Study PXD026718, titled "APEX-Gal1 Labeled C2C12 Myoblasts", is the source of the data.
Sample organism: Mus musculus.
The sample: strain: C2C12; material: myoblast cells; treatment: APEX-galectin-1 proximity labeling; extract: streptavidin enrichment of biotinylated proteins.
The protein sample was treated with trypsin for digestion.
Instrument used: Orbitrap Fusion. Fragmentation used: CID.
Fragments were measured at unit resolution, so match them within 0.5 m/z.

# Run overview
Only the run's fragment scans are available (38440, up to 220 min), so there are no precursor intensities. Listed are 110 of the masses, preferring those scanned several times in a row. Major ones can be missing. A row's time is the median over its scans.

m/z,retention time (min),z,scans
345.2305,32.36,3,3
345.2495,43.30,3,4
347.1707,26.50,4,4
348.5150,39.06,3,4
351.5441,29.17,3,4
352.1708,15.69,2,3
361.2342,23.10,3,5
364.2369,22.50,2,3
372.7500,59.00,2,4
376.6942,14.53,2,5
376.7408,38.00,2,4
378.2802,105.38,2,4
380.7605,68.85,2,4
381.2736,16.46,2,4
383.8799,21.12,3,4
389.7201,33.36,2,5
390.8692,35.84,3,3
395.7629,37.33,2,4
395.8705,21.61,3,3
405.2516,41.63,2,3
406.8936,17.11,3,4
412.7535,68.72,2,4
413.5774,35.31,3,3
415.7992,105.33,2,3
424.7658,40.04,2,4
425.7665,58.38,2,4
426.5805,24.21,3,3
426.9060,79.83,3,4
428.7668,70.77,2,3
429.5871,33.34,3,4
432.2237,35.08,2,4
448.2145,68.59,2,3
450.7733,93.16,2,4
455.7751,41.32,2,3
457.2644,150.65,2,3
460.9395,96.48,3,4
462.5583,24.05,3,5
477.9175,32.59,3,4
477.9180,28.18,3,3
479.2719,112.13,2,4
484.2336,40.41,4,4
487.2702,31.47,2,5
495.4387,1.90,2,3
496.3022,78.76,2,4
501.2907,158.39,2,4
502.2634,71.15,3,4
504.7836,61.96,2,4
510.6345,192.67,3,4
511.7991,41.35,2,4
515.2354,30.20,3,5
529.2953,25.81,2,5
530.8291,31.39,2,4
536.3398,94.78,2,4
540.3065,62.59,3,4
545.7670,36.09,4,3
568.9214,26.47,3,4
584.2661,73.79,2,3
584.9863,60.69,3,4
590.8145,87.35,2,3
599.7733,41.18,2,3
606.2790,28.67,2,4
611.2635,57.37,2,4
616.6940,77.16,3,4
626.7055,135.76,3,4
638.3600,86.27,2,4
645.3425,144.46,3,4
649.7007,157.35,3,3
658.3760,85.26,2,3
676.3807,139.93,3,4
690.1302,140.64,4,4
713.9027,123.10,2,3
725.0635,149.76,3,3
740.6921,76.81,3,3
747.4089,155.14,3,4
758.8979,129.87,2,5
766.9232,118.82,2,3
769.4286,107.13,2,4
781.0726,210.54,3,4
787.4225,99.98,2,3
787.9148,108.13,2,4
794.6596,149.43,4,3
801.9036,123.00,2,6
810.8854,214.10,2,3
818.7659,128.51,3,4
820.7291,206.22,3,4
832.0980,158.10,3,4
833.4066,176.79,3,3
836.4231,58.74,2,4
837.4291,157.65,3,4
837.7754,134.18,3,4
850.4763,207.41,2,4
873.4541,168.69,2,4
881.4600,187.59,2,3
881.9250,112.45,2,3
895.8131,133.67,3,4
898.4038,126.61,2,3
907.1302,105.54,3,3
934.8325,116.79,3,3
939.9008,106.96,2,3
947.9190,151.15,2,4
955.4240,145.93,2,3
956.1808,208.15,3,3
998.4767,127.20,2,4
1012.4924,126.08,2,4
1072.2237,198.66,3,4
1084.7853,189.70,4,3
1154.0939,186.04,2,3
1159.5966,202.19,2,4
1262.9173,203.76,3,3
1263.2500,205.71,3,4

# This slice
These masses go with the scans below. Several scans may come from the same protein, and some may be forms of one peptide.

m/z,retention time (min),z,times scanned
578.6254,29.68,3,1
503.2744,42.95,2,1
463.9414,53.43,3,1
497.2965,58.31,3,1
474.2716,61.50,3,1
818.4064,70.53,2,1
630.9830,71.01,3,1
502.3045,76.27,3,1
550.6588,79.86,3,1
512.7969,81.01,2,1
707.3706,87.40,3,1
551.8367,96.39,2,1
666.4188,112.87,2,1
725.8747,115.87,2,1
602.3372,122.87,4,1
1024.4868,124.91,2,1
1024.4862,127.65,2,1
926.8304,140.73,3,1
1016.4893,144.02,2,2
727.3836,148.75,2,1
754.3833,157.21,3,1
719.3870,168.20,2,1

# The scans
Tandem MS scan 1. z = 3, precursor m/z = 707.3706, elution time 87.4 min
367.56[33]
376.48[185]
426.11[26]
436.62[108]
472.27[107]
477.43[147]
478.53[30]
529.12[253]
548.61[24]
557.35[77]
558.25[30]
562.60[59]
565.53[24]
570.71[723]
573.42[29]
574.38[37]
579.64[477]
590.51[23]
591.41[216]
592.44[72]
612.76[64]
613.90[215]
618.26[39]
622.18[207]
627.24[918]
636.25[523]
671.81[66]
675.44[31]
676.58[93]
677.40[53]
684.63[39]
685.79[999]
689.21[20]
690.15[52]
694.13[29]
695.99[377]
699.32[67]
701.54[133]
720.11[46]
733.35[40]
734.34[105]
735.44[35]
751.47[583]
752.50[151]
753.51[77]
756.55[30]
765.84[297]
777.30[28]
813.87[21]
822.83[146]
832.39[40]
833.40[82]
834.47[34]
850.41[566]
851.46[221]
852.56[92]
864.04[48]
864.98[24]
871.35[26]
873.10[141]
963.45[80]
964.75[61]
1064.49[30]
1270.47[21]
Candidate sequences:
1) [TMT6plex]-FNAHGDANTIVC[Carbamidomethyl]NTK[TMT6plex] | 99%
Protein: Galectin-1 (Lgals1, P16045)
Marked peaks: {"y1 or y4^2": 376.48, "b6^2": 436.62, "y2": 477.43, "y2 iso1": 478.53, "b8^2": 529.12, "y3-H2O": 573.42, "y3-NH3": 574.38, "b9^2": 579.64, "y3": 591.41, "y3 iso1": 592.44, "b10^2": 636.25, "b11-H2O^2": 676.58, "b11^2": 685.79, "b4": 699.32, "precursor-H2O^3": 701.54, "y4-H2O": 733.35, "y4-NH3": 734.34, "y4-NH3 iso1": 735.44, "y4": 751.47, "y4 iso1": 752.50, "b12^2": 765.84, "b13^2": 822.83, "y5": 850.41, "y5 iso1": 851.46, "b6": 871.35, "b14^2": 873.10}

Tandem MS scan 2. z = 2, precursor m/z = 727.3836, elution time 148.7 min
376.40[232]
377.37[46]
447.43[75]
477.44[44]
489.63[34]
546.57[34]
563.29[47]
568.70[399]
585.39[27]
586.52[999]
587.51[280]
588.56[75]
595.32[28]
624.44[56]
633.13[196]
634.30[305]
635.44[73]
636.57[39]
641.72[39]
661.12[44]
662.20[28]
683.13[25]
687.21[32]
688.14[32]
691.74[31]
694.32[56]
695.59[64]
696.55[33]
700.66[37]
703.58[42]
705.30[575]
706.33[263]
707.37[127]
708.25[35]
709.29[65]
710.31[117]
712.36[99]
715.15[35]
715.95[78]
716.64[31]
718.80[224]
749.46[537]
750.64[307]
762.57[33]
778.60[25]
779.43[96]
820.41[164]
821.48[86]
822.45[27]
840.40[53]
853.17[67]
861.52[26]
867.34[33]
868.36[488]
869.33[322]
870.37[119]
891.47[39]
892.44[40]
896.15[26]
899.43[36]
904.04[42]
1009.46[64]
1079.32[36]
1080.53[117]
Candidate sequences:
1) [Acetyl]-M[Oxidation]EPFAAYPLK[TMT6plex] | 99%
Protein: Probable glutathione peroxidase 8 (Gpx8, Q9D7B7)
Marked peaks: {"y1": 376.40, "y1 iso1": 377.37, "b4": 563.29, "y8^2": 568.70, "y3": 586.52, "y3 iso1": 587.51, "y9^2": 633.13, "b5": 634.30, "b5 iso1": 635.44, "b6-H2O": 687.21, "b6": 705.30, "b6 iso1": 706.33, "y4": 749.46, "y4 iso1": 750.64, "y5": 820.41, "y5 iso1": 821.48, "a7": 840.40, "b7": 868.36, "b7 iso1": 869.33, "y6": 891.47}

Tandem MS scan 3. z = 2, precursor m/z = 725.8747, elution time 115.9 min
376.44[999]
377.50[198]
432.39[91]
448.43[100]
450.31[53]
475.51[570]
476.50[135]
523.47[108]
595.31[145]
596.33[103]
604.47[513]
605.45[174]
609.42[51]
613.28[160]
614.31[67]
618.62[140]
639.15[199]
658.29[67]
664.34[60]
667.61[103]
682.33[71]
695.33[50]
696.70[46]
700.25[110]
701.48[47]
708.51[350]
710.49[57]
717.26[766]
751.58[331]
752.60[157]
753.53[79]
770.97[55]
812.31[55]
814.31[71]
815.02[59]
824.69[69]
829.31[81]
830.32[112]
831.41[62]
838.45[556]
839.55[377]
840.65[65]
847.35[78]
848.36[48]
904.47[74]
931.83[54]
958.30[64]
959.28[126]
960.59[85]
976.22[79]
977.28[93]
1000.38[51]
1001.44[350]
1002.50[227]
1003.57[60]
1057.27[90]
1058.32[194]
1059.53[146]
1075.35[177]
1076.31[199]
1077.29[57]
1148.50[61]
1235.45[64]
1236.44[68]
Candidate sequences:
1) TNSFYSFEVK[TMT6plex] | 99%
Protein: Probable glutathione peroxidase 8 (Gpx8, Q9D7B7)
Marked peaks: {"y1": 376.44, "y1 iso1": 377.50, "b4-H2O": 432.39, "b4": 450.31, "y2": 475.51, "y2 iso1": 476.50, "b5-H2O": 595.31, "y3": 604.47, "y3 iso1": 605.45, "b5": 613.28, "b5 iso1": 614.31, "y8^2": 618.62, "b6-H2O": 682.33, "b6": 700.25, "precursor-H2O^2": 717.26, "y4": 751.58, "y4 iso1": 752.60, "b7-H2O": 829.31, "b7-NH3": 830.32, "b7-NH3 iso1": 831.41, "y5": 838.45, "y5 iso1": 839.55, "b7": 847.35, "b7 iso1": 848.36, "b8-H2O": 958.30, "b8-NH3": 959.28, "y6": 1001.44, "y6 iso1": 1002.50, "b9-NH3": 1058.32, "b9": 1075.35, "y7": 1148.50}

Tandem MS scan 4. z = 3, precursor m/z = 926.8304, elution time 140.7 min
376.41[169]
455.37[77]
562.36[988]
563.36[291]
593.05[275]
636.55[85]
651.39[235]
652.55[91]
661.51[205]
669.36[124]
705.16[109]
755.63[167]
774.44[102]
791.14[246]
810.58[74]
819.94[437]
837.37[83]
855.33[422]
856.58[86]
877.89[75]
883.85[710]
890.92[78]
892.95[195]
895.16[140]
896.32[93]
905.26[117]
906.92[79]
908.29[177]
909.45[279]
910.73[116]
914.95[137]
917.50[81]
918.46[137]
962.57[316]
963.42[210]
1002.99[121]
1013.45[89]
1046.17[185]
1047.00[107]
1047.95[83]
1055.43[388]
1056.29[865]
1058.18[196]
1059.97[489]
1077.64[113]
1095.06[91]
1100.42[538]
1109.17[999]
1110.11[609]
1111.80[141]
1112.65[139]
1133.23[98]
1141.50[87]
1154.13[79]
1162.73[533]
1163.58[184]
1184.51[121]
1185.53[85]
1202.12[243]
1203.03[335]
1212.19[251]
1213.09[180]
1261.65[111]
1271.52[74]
Candidate sequences:
1) AGQVVTIWASGAGATHSPPTDLVWK[TMT6plex] | 99%
Protein: Prelamin-A/C (Lmna, P48678)
Marked peaks: {"y1": 376.41, "b5": 455.37, "y2": 562.36, "y2 iso1": 563.36, "y8^2": 593.05, "b7-H2O": 651.39, "b7-H2O iso1": 652.55, "y3": 661.51, "b7": 669.36, "y10^2": 705.16, "y11^2": 755.63, "y4": 774.44, "y12^2": 791.14, "y13-H2O^2": 810.58, "y13^2": 819.94, "y14^2 or b8": 855.33, "y15^2": 883.85, "b19^2": 895.16, "b9-NH3": 909.45, "y17^2": 962.57, "b21^2": 1002.99, "b10": 1013.45, "y18^2": 1055.43, "b22^2": 1059.97, "b23^2": 1109.17, "b12": 1141.50, "y20^2": 1162.73, "y8": 1184.51, "y8 iso1": 1185.53, "b24^2": 1202.12, "y21^2": 1212.19, "y22^2": 1261.65, "y9": 1271.52}

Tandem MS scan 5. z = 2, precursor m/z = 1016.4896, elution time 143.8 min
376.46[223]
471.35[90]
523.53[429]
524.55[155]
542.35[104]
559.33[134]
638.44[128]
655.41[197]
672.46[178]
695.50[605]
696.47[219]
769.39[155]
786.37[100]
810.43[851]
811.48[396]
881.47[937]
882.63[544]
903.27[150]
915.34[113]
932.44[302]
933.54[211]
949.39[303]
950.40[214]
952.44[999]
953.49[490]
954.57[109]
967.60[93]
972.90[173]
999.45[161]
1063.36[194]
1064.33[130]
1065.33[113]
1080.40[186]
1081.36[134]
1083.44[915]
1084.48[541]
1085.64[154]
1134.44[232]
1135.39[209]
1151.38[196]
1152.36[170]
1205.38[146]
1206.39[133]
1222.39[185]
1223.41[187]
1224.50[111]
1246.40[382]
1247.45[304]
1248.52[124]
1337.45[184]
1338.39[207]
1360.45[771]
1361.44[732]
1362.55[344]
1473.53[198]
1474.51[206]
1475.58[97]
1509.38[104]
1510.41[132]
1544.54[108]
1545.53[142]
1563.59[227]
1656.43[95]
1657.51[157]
Candidate sequences:
1) LNMEAINYMAADGDFK[TMT6plex] | 99%
Protein: Galectin-1 (Lgals1, P16045)
Marked peaks: {"y1": 376.46, "b4-NH3": 471.35, "y2": 523.53, "y2 iso1": 524.55, "b5-NH3 or y8^2": 542.35, "b5": 559.33, "y3": 638.44, "b6-NH3": 655.41, "b6": 672.46, "y4": 695.50, "y4 iso1": 696.47, "b7-NH3": 769.39, "b7": 786.37, "y5": 810.43, "y5 iso1": 811.48, "y6": 881.47, "y6 iso1": 882.63, "b8-NH3": 932.44, "b8-NH3 iso1": 933.54, "b8": 949.39, "b8 iso1": 950.40, "y7": 952.44, "y7 iso1": 953.49, "b9-NH3": 1063.36, "b9-NH3 iso1": 1064.33, "b9": 1080.40, "b9 iso1": 1081.36, "y8": 1083.44, "y8 iso1": 1084.48, "b10-NH3": 1134.44, "b10-NH3 iso1": 1135.39, "b10": 1151.38, "b10 iso1": 1152.36, "b11-NH3": 1205.38, "b11-NH3 iso1": 1206.39, "b11": 1222.39, "y9": 1246.40, "y9 iso1": 1247.45, "b12": 1337.45, "y10": 1360.45, "y10 iso1": 1361.44, "y11": 1473.53, "y11 iso1": 1474.51, "y12": 1544.54}

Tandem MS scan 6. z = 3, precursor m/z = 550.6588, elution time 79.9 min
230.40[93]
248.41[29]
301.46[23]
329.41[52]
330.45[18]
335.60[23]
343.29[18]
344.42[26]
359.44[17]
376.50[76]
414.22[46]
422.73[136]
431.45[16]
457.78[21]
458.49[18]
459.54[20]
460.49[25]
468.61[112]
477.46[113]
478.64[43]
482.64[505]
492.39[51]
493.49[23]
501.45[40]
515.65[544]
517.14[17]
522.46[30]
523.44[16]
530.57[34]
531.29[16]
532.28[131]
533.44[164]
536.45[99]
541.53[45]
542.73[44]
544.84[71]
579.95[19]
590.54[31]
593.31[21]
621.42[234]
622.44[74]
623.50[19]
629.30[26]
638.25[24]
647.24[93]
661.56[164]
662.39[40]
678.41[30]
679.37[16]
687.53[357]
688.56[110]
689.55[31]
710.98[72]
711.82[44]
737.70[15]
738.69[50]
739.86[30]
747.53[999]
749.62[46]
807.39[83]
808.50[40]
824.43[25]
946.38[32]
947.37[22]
Candidate sequences:
1) [TMT6plex]-VYEGERPLTK[TMT6plex] | 99%
Protein: Endoplasmic reticulum chaperone BiP (Hspa5, P20029)
Marked peaks: {"b1": 329.41, "y1": 376.50, "y5^2": 422.73, "y2": 477.46, "y2 iso1": 478.64, "b6^2": 482.64, "b2": 492.39, "y7^2": 515.65, "y3": 590.54, "b3": 621.42, "b3 iso1": 622.44, "y9^2": 661.56, "b4": 678.41, "b4 iso1": 679.37, "y4": 687.53, "y4 iso1": 688.56, "b5": 807.39, "b5 iso1": 808.50}

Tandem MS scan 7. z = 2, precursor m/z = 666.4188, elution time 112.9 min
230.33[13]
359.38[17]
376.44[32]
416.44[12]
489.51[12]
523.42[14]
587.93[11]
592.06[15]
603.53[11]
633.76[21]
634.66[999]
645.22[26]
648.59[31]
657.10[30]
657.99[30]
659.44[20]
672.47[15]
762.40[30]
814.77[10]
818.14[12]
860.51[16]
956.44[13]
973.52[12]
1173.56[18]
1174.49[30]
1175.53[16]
Candidate sequences:
1) [TMT6plex]-EIGSINLK[TMT6plex] | 90%
Protein: Translocation protein SEC63 homolog (Sec63, Q8VHE0)
Marked peaks: {"y1": 376.44, "y2": 489.51, "y3": 603.53}

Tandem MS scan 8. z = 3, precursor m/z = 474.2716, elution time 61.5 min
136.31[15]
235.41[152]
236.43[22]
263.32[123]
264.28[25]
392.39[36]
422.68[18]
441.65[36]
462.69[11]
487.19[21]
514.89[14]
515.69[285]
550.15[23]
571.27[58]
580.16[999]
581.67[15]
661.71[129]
Compared with scan 6, the neutral mass is about 229.16 Da lighter. The peaks in common include that scan's y7^2 and y9^2. Shifted by that mass: scan 6's b2 to 263.32, b3 to 392.39.
Candidate sequences:
1) VYEGERPLTK[TMT6plex] | 99%
Protein: Endoplasmic reticulum chaperone BiP (Hspa5, P20029)
Marked peaks: {"b2": 263.32, "b3": 392.39, "y6^2": 487.19, "y7^2": 515.69, "y8^2": 580.16, "y9^2": 661.71}

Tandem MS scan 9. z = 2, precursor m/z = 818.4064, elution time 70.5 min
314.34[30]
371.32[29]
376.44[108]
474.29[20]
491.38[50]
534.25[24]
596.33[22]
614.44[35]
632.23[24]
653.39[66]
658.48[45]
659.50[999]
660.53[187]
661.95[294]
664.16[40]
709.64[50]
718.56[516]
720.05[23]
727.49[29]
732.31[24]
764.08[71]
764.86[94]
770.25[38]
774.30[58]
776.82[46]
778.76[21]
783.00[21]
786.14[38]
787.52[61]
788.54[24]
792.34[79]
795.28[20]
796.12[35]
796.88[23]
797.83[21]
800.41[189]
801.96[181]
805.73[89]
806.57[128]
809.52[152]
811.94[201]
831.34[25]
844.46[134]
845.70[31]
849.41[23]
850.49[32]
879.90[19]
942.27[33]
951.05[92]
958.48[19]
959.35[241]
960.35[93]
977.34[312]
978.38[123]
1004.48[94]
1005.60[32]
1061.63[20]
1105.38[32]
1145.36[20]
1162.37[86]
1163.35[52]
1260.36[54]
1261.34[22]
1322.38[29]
Candidate sequences:
1) TVLC[Carbamidomethyl]GTC[Carbamidomethyl]GQPADK[TMT6plex] | 99%
Protein: Prelamin-A/C (Lmna, P48678)
Marked peaks: {"b3": 314.34, "y1": 376.44, "y2": 491.38, "b6": 632.23, "y4": 659.50, "y4 iso1": 660.53, "y10^2": 661.95, "y11^2": 718.56, "b7-H2O": 774.30, "y5": 787.52, "y5 iso1": 788.54, "b7": 792.34, "precursor-H2O^2": 809.52, "b8-H2O": 831.34, "y6": 844.46, "b8": 849.41, "b9-H2O": 959.35, "b9": 977.34, "b9 iso1": 978.38, "y7": 1004.48, "y7 iso1": 1005.60, "y9": 1162.37, "y9 iso1": 1163.35, "b12": 1260.36, "b12 iso1": 1261.34}

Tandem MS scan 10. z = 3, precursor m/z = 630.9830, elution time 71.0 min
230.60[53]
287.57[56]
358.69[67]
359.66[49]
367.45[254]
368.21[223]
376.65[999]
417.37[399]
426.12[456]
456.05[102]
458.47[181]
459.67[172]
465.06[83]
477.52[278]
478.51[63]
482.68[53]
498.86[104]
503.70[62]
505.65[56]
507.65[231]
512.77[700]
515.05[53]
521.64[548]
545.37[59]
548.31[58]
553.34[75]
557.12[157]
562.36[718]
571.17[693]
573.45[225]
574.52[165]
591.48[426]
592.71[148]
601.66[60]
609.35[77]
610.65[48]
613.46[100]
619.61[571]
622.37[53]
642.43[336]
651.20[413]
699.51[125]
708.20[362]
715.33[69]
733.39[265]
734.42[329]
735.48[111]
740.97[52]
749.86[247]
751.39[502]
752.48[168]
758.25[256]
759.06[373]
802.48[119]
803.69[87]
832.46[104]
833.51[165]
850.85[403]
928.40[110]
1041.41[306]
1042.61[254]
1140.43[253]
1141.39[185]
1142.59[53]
Compared with scan 1, the neutral mass is about 229.16 Da lighter. Recurring here: that scan's y2, y3, y4 and y5. Shifted by that mass, divided by the ion's charge: scan 1's b6 to 642.43, b9^2 to 465.06, b10^2 to 521.64, b11^2 to 571.17, b12^2 to 651.20.
Candidate sequences:
1) FNAHGDANTIVC[Carbamidomethyl]NTK[TMT6plex] | 99%
Protein: Galectin-1 (Lgals1, P16045)
Marked peaks: {"y1 or y4^2": 376.65, "y5^2": 426.12, "b9-H2O^2": 456.05, "b9^2": 465.06, "y2": 477.52, "y2 iso1": 478.51, "y6^2": 482.68, "b10^2": 521.64, "b11^2": 571.17, "y3-H2O": 573.45, "y3": 591.48, "b6": 642.43, "b12^2": 651.20, "b13^2": 708.20, "y4": 751.39, "y4 iso1": 752.48, "y5-NH3": 833.51, "y5": 850.85, "b9": 928.40, "b10": 1041.41, "b10 iso1": 1042.61}

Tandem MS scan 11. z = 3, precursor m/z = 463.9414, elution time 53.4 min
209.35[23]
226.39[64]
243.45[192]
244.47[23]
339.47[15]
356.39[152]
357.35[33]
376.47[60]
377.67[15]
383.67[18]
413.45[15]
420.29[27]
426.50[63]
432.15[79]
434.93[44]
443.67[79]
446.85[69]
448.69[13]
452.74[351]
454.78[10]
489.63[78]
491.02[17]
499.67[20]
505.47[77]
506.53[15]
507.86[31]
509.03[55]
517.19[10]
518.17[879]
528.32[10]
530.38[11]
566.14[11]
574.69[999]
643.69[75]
Candidate sequences:
1) NQIGDK[TMT6plex]EK[TMT6plex] | 99%
Protein: Endoplasmic reticulum chaperone BiP (Hspa5, P20029)
Marked peaks: {"b2": 243.45, "b3": 356.39, "b3 iso1": 357.35, "y1": 376.47, "y3^2": 432.15, "y4^2": 489.63, "y2": 505.47, "y2 iso1": 506.53, "b7^2": 507.86, "y5^2": 518.17, "y6^2": 574.69}

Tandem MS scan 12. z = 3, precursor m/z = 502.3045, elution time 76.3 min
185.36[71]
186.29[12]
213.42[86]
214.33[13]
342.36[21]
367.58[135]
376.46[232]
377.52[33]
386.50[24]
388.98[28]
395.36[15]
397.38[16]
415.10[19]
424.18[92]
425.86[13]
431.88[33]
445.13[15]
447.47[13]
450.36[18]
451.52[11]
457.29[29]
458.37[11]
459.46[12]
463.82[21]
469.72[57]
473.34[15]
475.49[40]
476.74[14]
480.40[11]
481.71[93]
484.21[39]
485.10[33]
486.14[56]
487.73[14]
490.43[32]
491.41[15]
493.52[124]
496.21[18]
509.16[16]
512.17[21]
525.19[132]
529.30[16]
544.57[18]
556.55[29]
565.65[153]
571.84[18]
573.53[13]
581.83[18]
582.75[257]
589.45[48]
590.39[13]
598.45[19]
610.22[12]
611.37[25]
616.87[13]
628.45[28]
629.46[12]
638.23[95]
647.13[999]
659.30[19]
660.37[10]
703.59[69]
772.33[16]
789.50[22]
Candidate sequences:
1) VLEDSDLK[TMT6plex]K[TMT6plex] | 99%
Protein: Endoplasmic reticulum chaperone BiP (Hspa5, P20029)
Marked peaks: {"a2": 185.36, "b2": 213.42, "b3": 342.36, "y2^2": 367.58, "y1": 376.46, "y1 iso1": 377.52, "y3^2": 424.18, "b4": 457.29, "b4 iso1": 458.37, "y4^2": 481.71, "y5^2": 525.19, "b8^2": 565.65, "y6^2": 582.75, "y7-H2O^2": 638.23, "y7^2": 647.13, "y8^2": 703.59}

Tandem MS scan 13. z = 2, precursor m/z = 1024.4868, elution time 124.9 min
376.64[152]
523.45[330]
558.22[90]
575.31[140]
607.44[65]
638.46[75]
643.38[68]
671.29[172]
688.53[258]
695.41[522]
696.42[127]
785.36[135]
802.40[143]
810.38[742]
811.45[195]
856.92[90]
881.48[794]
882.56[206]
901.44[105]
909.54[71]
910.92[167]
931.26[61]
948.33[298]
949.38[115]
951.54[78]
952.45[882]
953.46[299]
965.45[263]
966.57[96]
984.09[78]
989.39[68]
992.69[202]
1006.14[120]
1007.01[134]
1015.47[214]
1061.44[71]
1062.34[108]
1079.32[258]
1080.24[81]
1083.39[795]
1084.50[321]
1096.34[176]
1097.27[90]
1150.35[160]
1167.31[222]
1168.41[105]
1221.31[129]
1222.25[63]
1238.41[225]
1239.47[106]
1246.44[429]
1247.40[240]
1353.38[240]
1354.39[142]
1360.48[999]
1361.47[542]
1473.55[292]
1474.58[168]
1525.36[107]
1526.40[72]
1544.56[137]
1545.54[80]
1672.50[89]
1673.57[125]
Compared with scan 5, the neutral mass is about 15.99 Da heavier. Shared peaks include scan 5's y5, y6, y7, y8, y9, y10, y11 and y12. Shifted by that mass: that scan's b5 to 575.31, b7 to 802.40, b8 to 965.45, b9 to 1096.34, b10 to 1167.31.
Candidate sequences:
1) LNM[Oxidation]EAINYMAADGDFK[TMT6plex] | 99%
Protein: Galectin-1 (Lgals1, P16045)
Marked peaks: {"y2": 523.45, "b5-NH3": 558.22, "b5": 575.31, "y3": 638.46, "b6-NH3": 671.29, "y4": 695.41, "y4 iso1": 696.42, "b7-NH3": 785.36, "b7": 802.40, "y5": 810.38, "y5 iso1": 811.45, "y6": 881.48, "y6 iso1": 882.56, "y14^2": 910.92, "b8-NH3": 948.33, "b8-NH3 iso1": 949.38, "y7": 952.45, "y7 iso1": 953.46, "b8": 965.45, "b8 iso1": 966.57, "precursor-H2O^2": 1015.47, "b9-NH3": 1079.32, "b9-NH3 iso1": 1080.24, "y8": 1083.39, "y8 iso1": 1084.50, "b9": 1096.34, "b9 iso1": 1097.27, "b10-NH3": 1150.35, "b10": 1167.31, "b10 iso1": 1168.41, "b11-NH3": 1221.31, "b11-NH3 iso1": 1222.25, "b11": 1238.41, "b11 iso1": 1239.47, "y9": 1246.44, "y9 iso1": 1247.40, "b12": 1353.38, "b12 iso1": 1354.39, "y10": 1360.48, "y10 iso1": 1361.47, "y11": 1473.55, "y11 iso1": 1474.58, "b14": 1525.36, "b14 iso1": 1526.40, "y12": 1544.56, "y12 iso1": 1545.54, "b15": 1672.50, "y13": 1673.57}

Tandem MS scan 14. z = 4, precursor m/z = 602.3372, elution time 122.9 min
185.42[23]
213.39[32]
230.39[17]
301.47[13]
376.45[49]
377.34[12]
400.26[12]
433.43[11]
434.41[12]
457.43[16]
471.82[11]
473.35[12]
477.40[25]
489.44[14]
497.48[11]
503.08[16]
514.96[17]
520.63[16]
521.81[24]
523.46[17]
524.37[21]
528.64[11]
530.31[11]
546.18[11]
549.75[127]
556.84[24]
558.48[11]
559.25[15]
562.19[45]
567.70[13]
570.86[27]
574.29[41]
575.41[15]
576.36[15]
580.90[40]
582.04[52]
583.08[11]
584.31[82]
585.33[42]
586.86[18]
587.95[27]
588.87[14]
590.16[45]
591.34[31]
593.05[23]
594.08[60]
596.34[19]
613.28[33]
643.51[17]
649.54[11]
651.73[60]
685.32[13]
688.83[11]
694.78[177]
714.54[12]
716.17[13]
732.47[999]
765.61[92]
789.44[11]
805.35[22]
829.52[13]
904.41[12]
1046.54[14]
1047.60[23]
Candidate sequences:
1) K[TMT6plex]EQTLISMPYHVC[Carbamidomethyl]TLK[TMT6plex] | 85%
Protein: Translocation protein SEC63 homolog (Sec63, Q8VHE0)
Marked peaks: {"y1": 376.45, "y1 iso1": 377.34, "b8^2": 580.90, "y4-H2O or y10^2": 732.47}

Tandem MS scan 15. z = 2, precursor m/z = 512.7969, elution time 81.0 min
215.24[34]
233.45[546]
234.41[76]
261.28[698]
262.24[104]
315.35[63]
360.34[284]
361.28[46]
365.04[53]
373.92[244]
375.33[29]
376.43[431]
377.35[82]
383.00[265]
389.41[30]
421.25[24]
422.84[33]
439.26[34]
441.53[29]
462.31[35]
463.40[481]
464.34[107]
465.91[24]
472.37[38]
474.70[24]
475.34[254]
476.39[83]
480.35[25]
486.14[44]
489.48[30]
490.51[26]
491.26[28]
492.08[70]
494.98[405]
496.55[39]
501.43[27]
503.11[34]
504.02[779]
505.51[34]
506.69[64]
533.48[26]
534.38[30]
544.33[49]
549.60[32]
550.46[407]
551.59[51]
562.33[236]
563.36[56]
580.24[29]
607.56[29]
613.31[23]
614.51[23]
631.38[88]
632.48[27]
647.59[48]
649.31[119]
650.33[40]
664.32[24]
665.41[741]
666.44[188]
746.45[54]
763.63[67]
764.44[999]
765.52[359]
Candidate sequences:
1) FIVDSSK[TMT6plex] | 99%
Protein: Probable glutathione peroxidase 8 (Gpx8, Q9D7B7)
Marked peaks: {"b2": 261.28, "b3": 360.34, "b3 iso1": 361.28, "y5-H2O^2": 373.92, "y1": 376.43, "y1 iso1": 377.35, "y5^2": 383.00, "y2": 463.40, "y2 iso1": 464.34, "b4": 475.34, "b4 iso1": 476.39, "precursor-H2O^2": 504.02, "a5": 534.38, "b5-H2O": 544.33, "y3": 550.46, "y3 iso1": 551.59, "b5": 562.33, "b5 iso1": 563.36, "b6-H2O": 631.38, "b6-H2O iso1": 632.48, "b6": 649.31, "b6 iso1": 650.33, "y4": 665.41, "y4 iso1": 666.44, "y5": 764.44, "y5 iso1": 765.52}

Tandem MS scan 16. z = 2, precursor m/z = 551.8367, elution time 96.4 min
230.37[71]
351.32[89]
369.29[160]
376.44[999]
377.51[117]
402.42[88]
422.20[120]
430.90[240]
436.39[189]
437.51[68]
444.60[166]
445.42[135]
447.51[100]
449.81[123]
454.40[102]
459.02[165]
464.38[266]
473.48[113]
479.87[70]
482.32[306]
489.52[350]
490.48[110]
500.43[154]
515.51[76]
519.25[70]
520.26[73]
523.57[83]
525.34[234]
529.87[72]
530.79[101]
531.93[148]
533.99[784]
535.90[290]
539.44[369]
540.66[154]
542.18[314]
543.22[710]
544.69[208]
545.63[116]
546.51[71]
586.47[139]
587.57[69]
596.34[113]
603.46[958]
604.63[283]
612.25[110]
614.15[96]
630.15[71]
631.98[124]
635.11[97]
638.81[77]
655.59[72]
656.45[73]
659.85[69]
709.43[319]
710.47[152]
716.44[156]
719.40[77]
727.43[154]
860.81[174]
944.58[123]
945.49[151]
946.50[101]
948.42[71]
Compared with scan 7, the neutral mass is about 229.16 Da lighter. The peaks in common include scan 7's y1, y2 and y3.
Candidate sequences:
1) EIGSINLK[TMT6plex] | 99%
Protein: Translocation protein SEC63 homolog (Sec63, Q8VHE0)
Marked peaks: {"b4-H2O": 369.29, "y1": 376.44, "y1 iso1": 377.51, "y5^2": 402.42, "y6^2": 430.90, "b5-H2O": 482.32, "y2": 489.52, "y2 iso1": 490.48, "b5": 500.43, "precursor-H2O^2": 543.22, "y3-NH3 or a6": 586.47, "b6-H2O": 596.34, "y3": 603.46, "y3 iso1": 604.63, "b7-H2O": 709.43, "y4": 716.44, "b7": 727.43, "y6": 860.81}

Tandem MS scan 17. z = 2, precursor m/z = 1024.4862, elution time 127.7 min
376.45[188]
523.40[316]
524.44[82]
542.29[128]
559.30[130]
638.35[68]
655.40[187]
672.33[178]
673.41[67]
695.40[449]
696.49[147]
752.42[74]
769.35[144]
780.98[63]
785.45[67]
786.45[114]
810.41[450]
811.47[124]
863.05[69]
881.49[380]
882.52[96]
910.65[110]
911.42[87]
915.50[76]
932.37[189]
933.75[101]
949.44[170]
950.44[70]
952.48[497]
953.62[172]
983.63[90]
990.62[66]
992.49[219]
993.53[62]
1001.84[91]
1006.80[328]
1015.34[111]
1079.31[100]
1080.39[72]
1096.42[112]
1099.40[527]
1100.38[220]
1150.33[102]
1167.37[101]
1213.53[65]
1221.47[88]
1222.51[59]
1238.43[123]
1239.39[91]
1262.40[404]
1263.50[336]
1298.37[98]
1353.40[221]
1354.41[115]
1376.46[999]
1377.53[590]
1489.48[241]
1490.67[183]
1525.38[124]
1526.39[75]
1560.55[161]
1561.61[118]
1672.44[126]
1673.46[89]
The same precursor as scan 13, but 3 min later. A modification may sit on another residue here, which would move the fragments between the two sites. Shared peaks include that scan's b12, b14, y2, y3, y4, y5, y6 and y7.
Candidate sequences:
1) LNMEAINYM[Oxidation]AADGDFK[TMT6plex] | 99%
Protein: Galectin-1 (Lgals1, P16045)
Marked peaks: {"y1": 376.45, "y2": 523.40, "y2 iso1": 524.44, "b5-NH3": 542.29, "b5": 559.30, "y3": 638.35, "b6-NH3": 655.40, "b6": 672.33, "b6 iso1": 673.41, "y4": 695.40, "y4 iso1": 696.49, "b7-NH3": 769.35, "y12^2": 780.98, "b7": 786.45, "y5": 810.41, "y5 iso1": 811.47, "y6": 881.49, "y6 iso1": 882.52, "b8-NH3": 932.37, "b8": 949.44, "b8 iso1": 950.44, "y7": 952.48, "y7 iso1": 953.62, "precursor-H2O^2": 1015.34, "b9-NH3": 1079.31, "b9-NH3 iso1": 1080.39, "b9": 1096.42, "y8": 1099.40, "y8 iso1": 1100.38, "b10": 1167.37, "b11-NH3": 1221.47, "b11-NH3 iso1": 1222.51, "b11": 1238.43, "b11 iso1": 1239.39, "y9": 1262.40, "y9 iso1": 1263.50, "b12": 1353.40, "b12 iso1": 1354.41, "y10": 1376.46, "y10 iso1": 1377.53, "y11": 1489.48, "y11 iso1": 1490.67, "b14": 1525.38, "b14 iso1": 1526.39, "y12": 1560.55, "y12 iso1": 1561.61}

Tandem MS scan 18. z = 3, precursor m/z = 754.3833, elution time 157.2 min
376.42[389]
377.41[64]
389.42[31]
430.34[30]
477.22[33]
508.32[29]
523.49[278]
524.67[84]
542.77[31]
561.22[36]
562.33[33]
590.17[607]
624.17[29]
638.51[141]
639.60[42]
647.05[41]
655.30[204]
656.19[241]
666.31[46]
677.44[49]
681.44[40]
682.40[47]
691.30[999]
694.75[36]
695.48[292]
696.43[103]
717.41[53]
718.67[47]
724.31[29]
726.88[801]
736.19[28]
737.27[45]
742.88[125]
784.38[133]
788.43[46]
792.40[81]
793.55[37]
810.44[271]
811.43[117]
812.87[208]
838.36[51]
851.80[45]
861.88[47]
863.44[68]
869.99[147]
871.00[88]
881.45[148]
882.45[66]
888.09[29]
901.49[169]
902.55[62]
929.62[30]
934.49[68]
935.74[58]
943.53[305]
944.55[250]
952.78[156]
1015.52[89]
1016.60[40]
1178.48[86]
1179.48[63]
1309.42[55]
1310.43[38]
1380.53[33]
Compared with scan 5, this peptide measures about 229.16 Da heavier. Recurring here: scan 5's y1, y2, y3, y4, y5, y6 and y7. Moved by the same mass: scan 5's b5 to 788.43, b6 to 901.49, b7 to 1015.52, b8 to 1178.48.
Candidate sequences:
1) [TMT6plex]-LNMEAINYMAADGDFK[TMT6plex] | 99%
Protein: Galectin-1 (Lgals1, P16045)
Marked peaks: {"y1": 376.42, "y1 iso1": 377.41, "y2": 523.49, "y2 iso1": 524.67, "b8^2": 590.17, "y3": 638.51, "y3 iso1": 639.60, "b9^2": 655.30, "y4-H2O": 677.44, "b10^2": 691.30, "y4": 695.48, "y4 iso1": 696.43, "b4": 717.41, "b5": 788.43, "y5-H2O": 792.40, "y5-H2O iso1": 793.55, "y5": 810.44, "y5 iso1": 811.43, "b13^2": 812.87, "y6-H2O": 863.44, "b14^2": 869.99, "y6": 881.45, "y6 iso1": 882.45, "b6": 901.49, "b6 iso1": 902.55, "b15^2": 943.53, "y7": 952.78, "b7": 1015.52, "b7 iso1": 1016.60, "b8": 1178.48, "b8 iso1": 1179.48}

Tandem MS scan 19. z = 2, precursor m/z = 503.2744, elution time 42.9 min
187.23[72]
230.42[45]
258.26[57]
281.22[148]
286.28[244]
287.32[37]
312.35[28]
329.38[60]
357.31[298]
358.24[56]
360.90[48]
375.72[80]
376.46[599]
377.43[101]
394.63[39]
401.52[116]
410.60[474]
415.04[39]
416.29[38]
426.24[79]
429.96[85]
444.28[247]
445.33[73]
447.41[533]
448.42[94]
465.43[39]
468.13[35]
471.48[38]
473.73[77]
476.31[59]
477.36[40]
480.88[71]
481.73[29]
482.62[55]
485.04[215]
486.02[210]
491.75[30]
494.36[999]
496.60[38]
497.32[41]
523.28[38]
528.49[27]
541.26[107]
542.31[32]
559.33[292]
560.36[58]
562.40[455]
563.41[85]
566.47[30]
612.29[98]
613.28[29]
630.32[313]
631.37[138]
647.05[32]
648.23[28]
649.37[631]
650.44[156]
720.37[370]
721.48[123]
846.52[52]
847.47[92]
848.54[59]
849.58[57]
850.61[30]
Candidate sequences:
1) GEVASDAK[TMT6plex] | 99%
Protein: Galectin-1 (Lgals1, P16045)
Marked peaks: {"b2": 187.23, "a3": 258.26, "b3": 286.28, "b4": 357.31, "y1": 376.46, "y1 iso1": 377.43, "y6-H2O^2": 401.52, "y6^2": 410.60, "b5-H2O": 426.24, "b5": 444.28, "b5 iso1": 445.33, "y2": 447.41, "y2 iso1": 448.42, "precursor-H2O^2": 494.36, "b6-H2O": 541.26, "b6-H2O iso1": 542.31, "b6": 559.33, "b6 iso1": 560.36, "y3": 562.40, "y3 iso1": 563.41, "b7-H2O": 612.29, "b7-H2O iso1": 613.28, "b7": 630.32, "b7 iso1": 631.37, "y4": 649.37, "y4 iso1": 650.44, "y5": 720.37, "y5 iso1": 721.48}

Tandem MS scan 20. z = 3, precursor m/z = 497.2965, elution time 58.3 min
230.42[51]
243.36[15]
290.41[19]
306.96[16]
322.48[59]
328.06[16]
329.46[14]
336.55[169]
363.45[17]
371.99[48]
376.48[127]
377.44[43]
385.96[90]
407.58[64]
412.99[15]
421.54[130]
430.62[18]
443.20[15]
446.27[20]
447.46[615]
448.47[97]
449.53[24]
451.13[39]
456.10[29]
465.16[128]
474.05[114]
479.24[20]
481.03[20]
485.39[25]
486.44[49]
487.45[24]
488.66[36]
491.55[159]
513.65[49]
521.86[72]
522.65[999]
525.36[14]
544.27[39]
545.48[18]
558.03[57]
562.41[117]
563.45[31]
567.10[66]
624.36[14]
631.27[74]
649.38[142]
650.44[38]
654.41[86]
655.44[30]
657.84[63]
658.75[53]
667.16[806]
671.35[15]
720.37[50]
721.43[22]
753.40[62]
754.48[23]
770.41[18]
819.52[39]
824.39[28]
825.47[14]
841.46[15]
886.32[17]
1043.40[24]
Against scan 19, the neutral mass is about 484.33 Da heavier. Recurring here: that scan's y1, y2, y3, y4 and y5.
Candidate sequences:
1) [TMT6plex]-VRGEVASDAK[TMT6plex] | 99%
Protein: Galectin-1 (Lgals1, P16045)
Marked peaks: {"b4^2": 336.55, "y1": 376.48, "y1 iso1": 377.44, "b5^2": 385.96, "b6^2": 421.54, "y2": 447.46, "y2 iso1": 448.47, "b7^2": 465.16, "b2": 485.39, "precursor-H2O^3": 491.55, "b8^2": 522.65, "b9^2": 558.03, "y3": 562.41, "y3 iso1": 563.45, "y4": 649.38, "y4 iso1": 650.44, "b4-NH3": 654.41, "b4-NH3 iso1": 655.44, "y5": 720.37, "y5 iso1": 721.43, "y6": 819.52}

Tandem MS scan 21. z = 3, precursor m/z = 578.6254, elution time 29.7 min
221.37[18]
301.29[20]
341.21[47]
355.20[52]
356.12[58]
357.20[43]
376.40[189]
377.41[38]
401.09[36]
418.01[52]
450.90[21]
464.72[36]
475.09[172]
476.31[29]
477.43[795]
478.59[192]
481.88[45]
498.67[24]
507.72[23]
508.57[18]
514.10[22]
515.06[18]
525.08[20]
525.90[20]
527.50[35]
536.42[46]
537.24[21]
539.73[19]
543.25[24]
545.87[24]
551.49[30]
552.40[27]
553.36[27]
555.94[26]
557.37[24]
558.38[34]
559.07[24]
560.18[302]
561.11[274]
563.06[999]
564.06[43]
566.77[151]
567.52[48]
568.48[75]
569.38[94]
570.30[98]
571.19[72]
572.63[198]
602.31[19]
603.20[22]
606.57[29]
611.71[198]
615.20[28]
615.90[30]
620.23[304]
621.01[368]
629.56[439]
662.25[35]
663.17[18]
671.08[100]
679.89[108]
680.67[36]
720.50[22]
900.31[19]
Candidate sequences:
1) ASSHSSQSQGGGSVTK[TMT6plex] | 99%
Protein: Prelamin-A/C (Lmna, P48678)
Marked peaks: {"y1": 376.40, "y1 iso1": 377.41, "b9^2": 450.90, "y2": 477.43, "y2 iso1": 478.59, "y8^2": 481.88, "b11^2": 507.72, "b12^2": 536.42, "b6": 557.37, "y3-H2O": 558.38, "precursor-H2O^3": 572.63, "b14-H2O^2": 620.23, "b14^2": 629.56, "b15-H2O^2": 671.08, "b15^2": 679.89, "y5": 720.50, "b9": 900.31}

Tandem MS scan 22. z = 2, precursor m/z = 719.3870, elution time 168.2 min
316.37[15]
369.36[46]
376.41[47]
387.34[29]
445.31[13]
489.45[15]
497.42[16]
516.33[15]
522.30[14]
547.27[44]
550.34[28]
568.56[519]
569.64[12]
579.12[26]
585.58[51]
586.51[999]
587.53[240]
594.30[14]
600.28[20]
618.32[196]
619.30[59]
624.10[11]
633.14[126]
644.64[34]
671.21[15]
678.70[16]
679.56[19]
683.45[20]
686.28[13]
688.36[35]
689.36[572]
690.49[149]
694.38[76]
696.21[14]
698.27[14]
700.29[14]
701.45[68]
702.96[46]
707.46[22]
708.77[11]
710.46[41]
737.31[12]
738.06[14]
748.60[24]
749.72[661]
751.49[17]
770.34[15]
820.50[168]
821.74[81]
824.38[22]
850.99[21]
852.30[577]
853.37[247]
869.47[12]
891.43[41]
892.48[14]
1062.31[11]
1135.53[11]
Compared with scan 2, this peptide measures about 15.99 Da lighter. The peaks in common include scan 2's y1, y3, y4, y5, y6 and y9^2. Moved by the same mass: that scan's b4 to 547.27, b5 to 618.32, b6 to 689.36, b7 to 852.30.
Candidate sequences:
1) [Acetyl]-MEPFAAYPLK[TMT6plex] | 99%
Protein: Probable glutathione peroxidase 8 (Gpx8, Q9D7B7)
Marked peaks: {"y1": 376.41, "b4": 547.27, "y8^2 or y3-H2O": 568.56, "y3": 586.51, "y3 iso1": 587.53, "b5-H2O": 600.28, "b5": 618.32, "b5 iso1": 619.30, "y9^2": 633.14, "b6": 689.36, "b6 iso1": 690.49, "precursor-H2O^2": 710.46, "y4": 749.72, "y5": 820.50, "a7": 824.38, "b7": 852.30, "b7 iso1": 853.37, "y6": 891.43, "y6 iso1": 892.48}

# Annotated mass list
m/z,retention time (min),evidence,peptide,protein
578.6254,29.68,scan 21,ASSHSSQSQGGGSVTK[TMT6plex],Lmna
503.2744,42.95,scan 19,GEVASDAK[TMT6plex],Lgals1
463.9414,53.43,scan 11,NQIGDK[TMT6plex]EK[TMT6plex],Hspa5
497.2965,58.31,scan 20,[TMT6plex]-VRGEVASDAK[TMT6plex],Lgals1
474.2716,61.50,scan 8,VYEGERPLTK[TMT6plex],Hspa5
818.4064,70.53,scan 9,TVLC[Carbamidomethyl]GTC[Carbamidomethyl]GQPADK[TMT6plex],Lmna
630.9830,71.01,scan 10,FNAHGDANTIVC[Carbamidomethyl]NTK[TMT6plex],Lgals1
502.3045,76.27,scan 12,VLEDSDLK[TMT6plex]K[TMT6plex],Hspa5
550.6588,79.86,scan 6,[TMT6plex]-VYEGERPLTK[TMT6plex],Hspa5
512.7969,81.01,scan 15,FIVDSSK[TMT6plex],Gpx8
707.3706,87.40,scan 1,[TMT6plex]-FNAHGDANTIVC[Carbamidomethyl]NTK[TMT6plex],Lgals1
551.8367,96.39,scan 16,EIGSINLK[TMT6plex],Sec63
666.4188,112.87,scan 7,[TMT6plex]-EIGSINLK[TMT6plex],Sec63
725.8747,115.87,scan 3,TNSFYSFEVK[TMT6plex],Gpx8
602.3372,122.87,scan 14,K[TMT6plex]EQTLISMPYHVC[Carbamidomethyl]TLK[TMT6plex],Sec63
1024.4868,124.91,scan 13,LNM[Oxidation]EAINYMAADGDFK[TMT6plex],Lgals1
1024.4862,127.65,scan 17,LNMEAINYM[Oxidation]AADGDFK[TMT6plex],Lgals1
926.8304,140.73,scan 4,AGQVVTIWASGAGATHSPPTDLVWK[TMT6plex],Lmna
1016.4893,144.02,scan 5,LNMEAINYMAADGDFK[TMT6plex],Lgals1
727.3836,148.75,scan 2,[Acetyl]-M[Oxidation]EPFAAYPLK[TMT6plex],Gpx8
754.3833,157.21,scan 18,[TMT6plex]-LNMEAINYMAADGDFK[TMT6plex],Lgals1
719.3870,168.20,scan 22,[Acetyl]-MEPFAAYPLK[TMT6plex],Gpx8

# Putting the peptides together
- Scans 1, 5, 10, 13, 17, 18, 19 and 20: 4 peptides of Galectin-1 (Lgals1, P16045). These scans cover residues 20-29, 50-64 and 113-128 of its 135 residues.
- Scans 2, 3, 15 and 22: 3 peptides of Probable glutathione peroxidase 8 (Gpx8, Q9D7B7). These scans cover residues 1-10, 44-53 and 153-159 of its 209 residues.
- Scans 4, 9 and 21: 3 peptides of Prelamin-A/C (Lmna, P48678). These scans cover residues 402-417, 491-515 and 587-599 of its 665 residues.
- Scans 6, 8, 11 and 12: 3 peptides of Endoplasmic reticulum chaperone BiP (Hspa5, P20029). These scans cover residues 346-354, 466-475 and 575-582 of its 655 residues.
- Scans 7, 14 and 16: 2 peptides of Translocation protein SEC63 homolog (Sec63, Q8VHE0). These scans cover residues 280-287 and 659-674 of its 760 residues.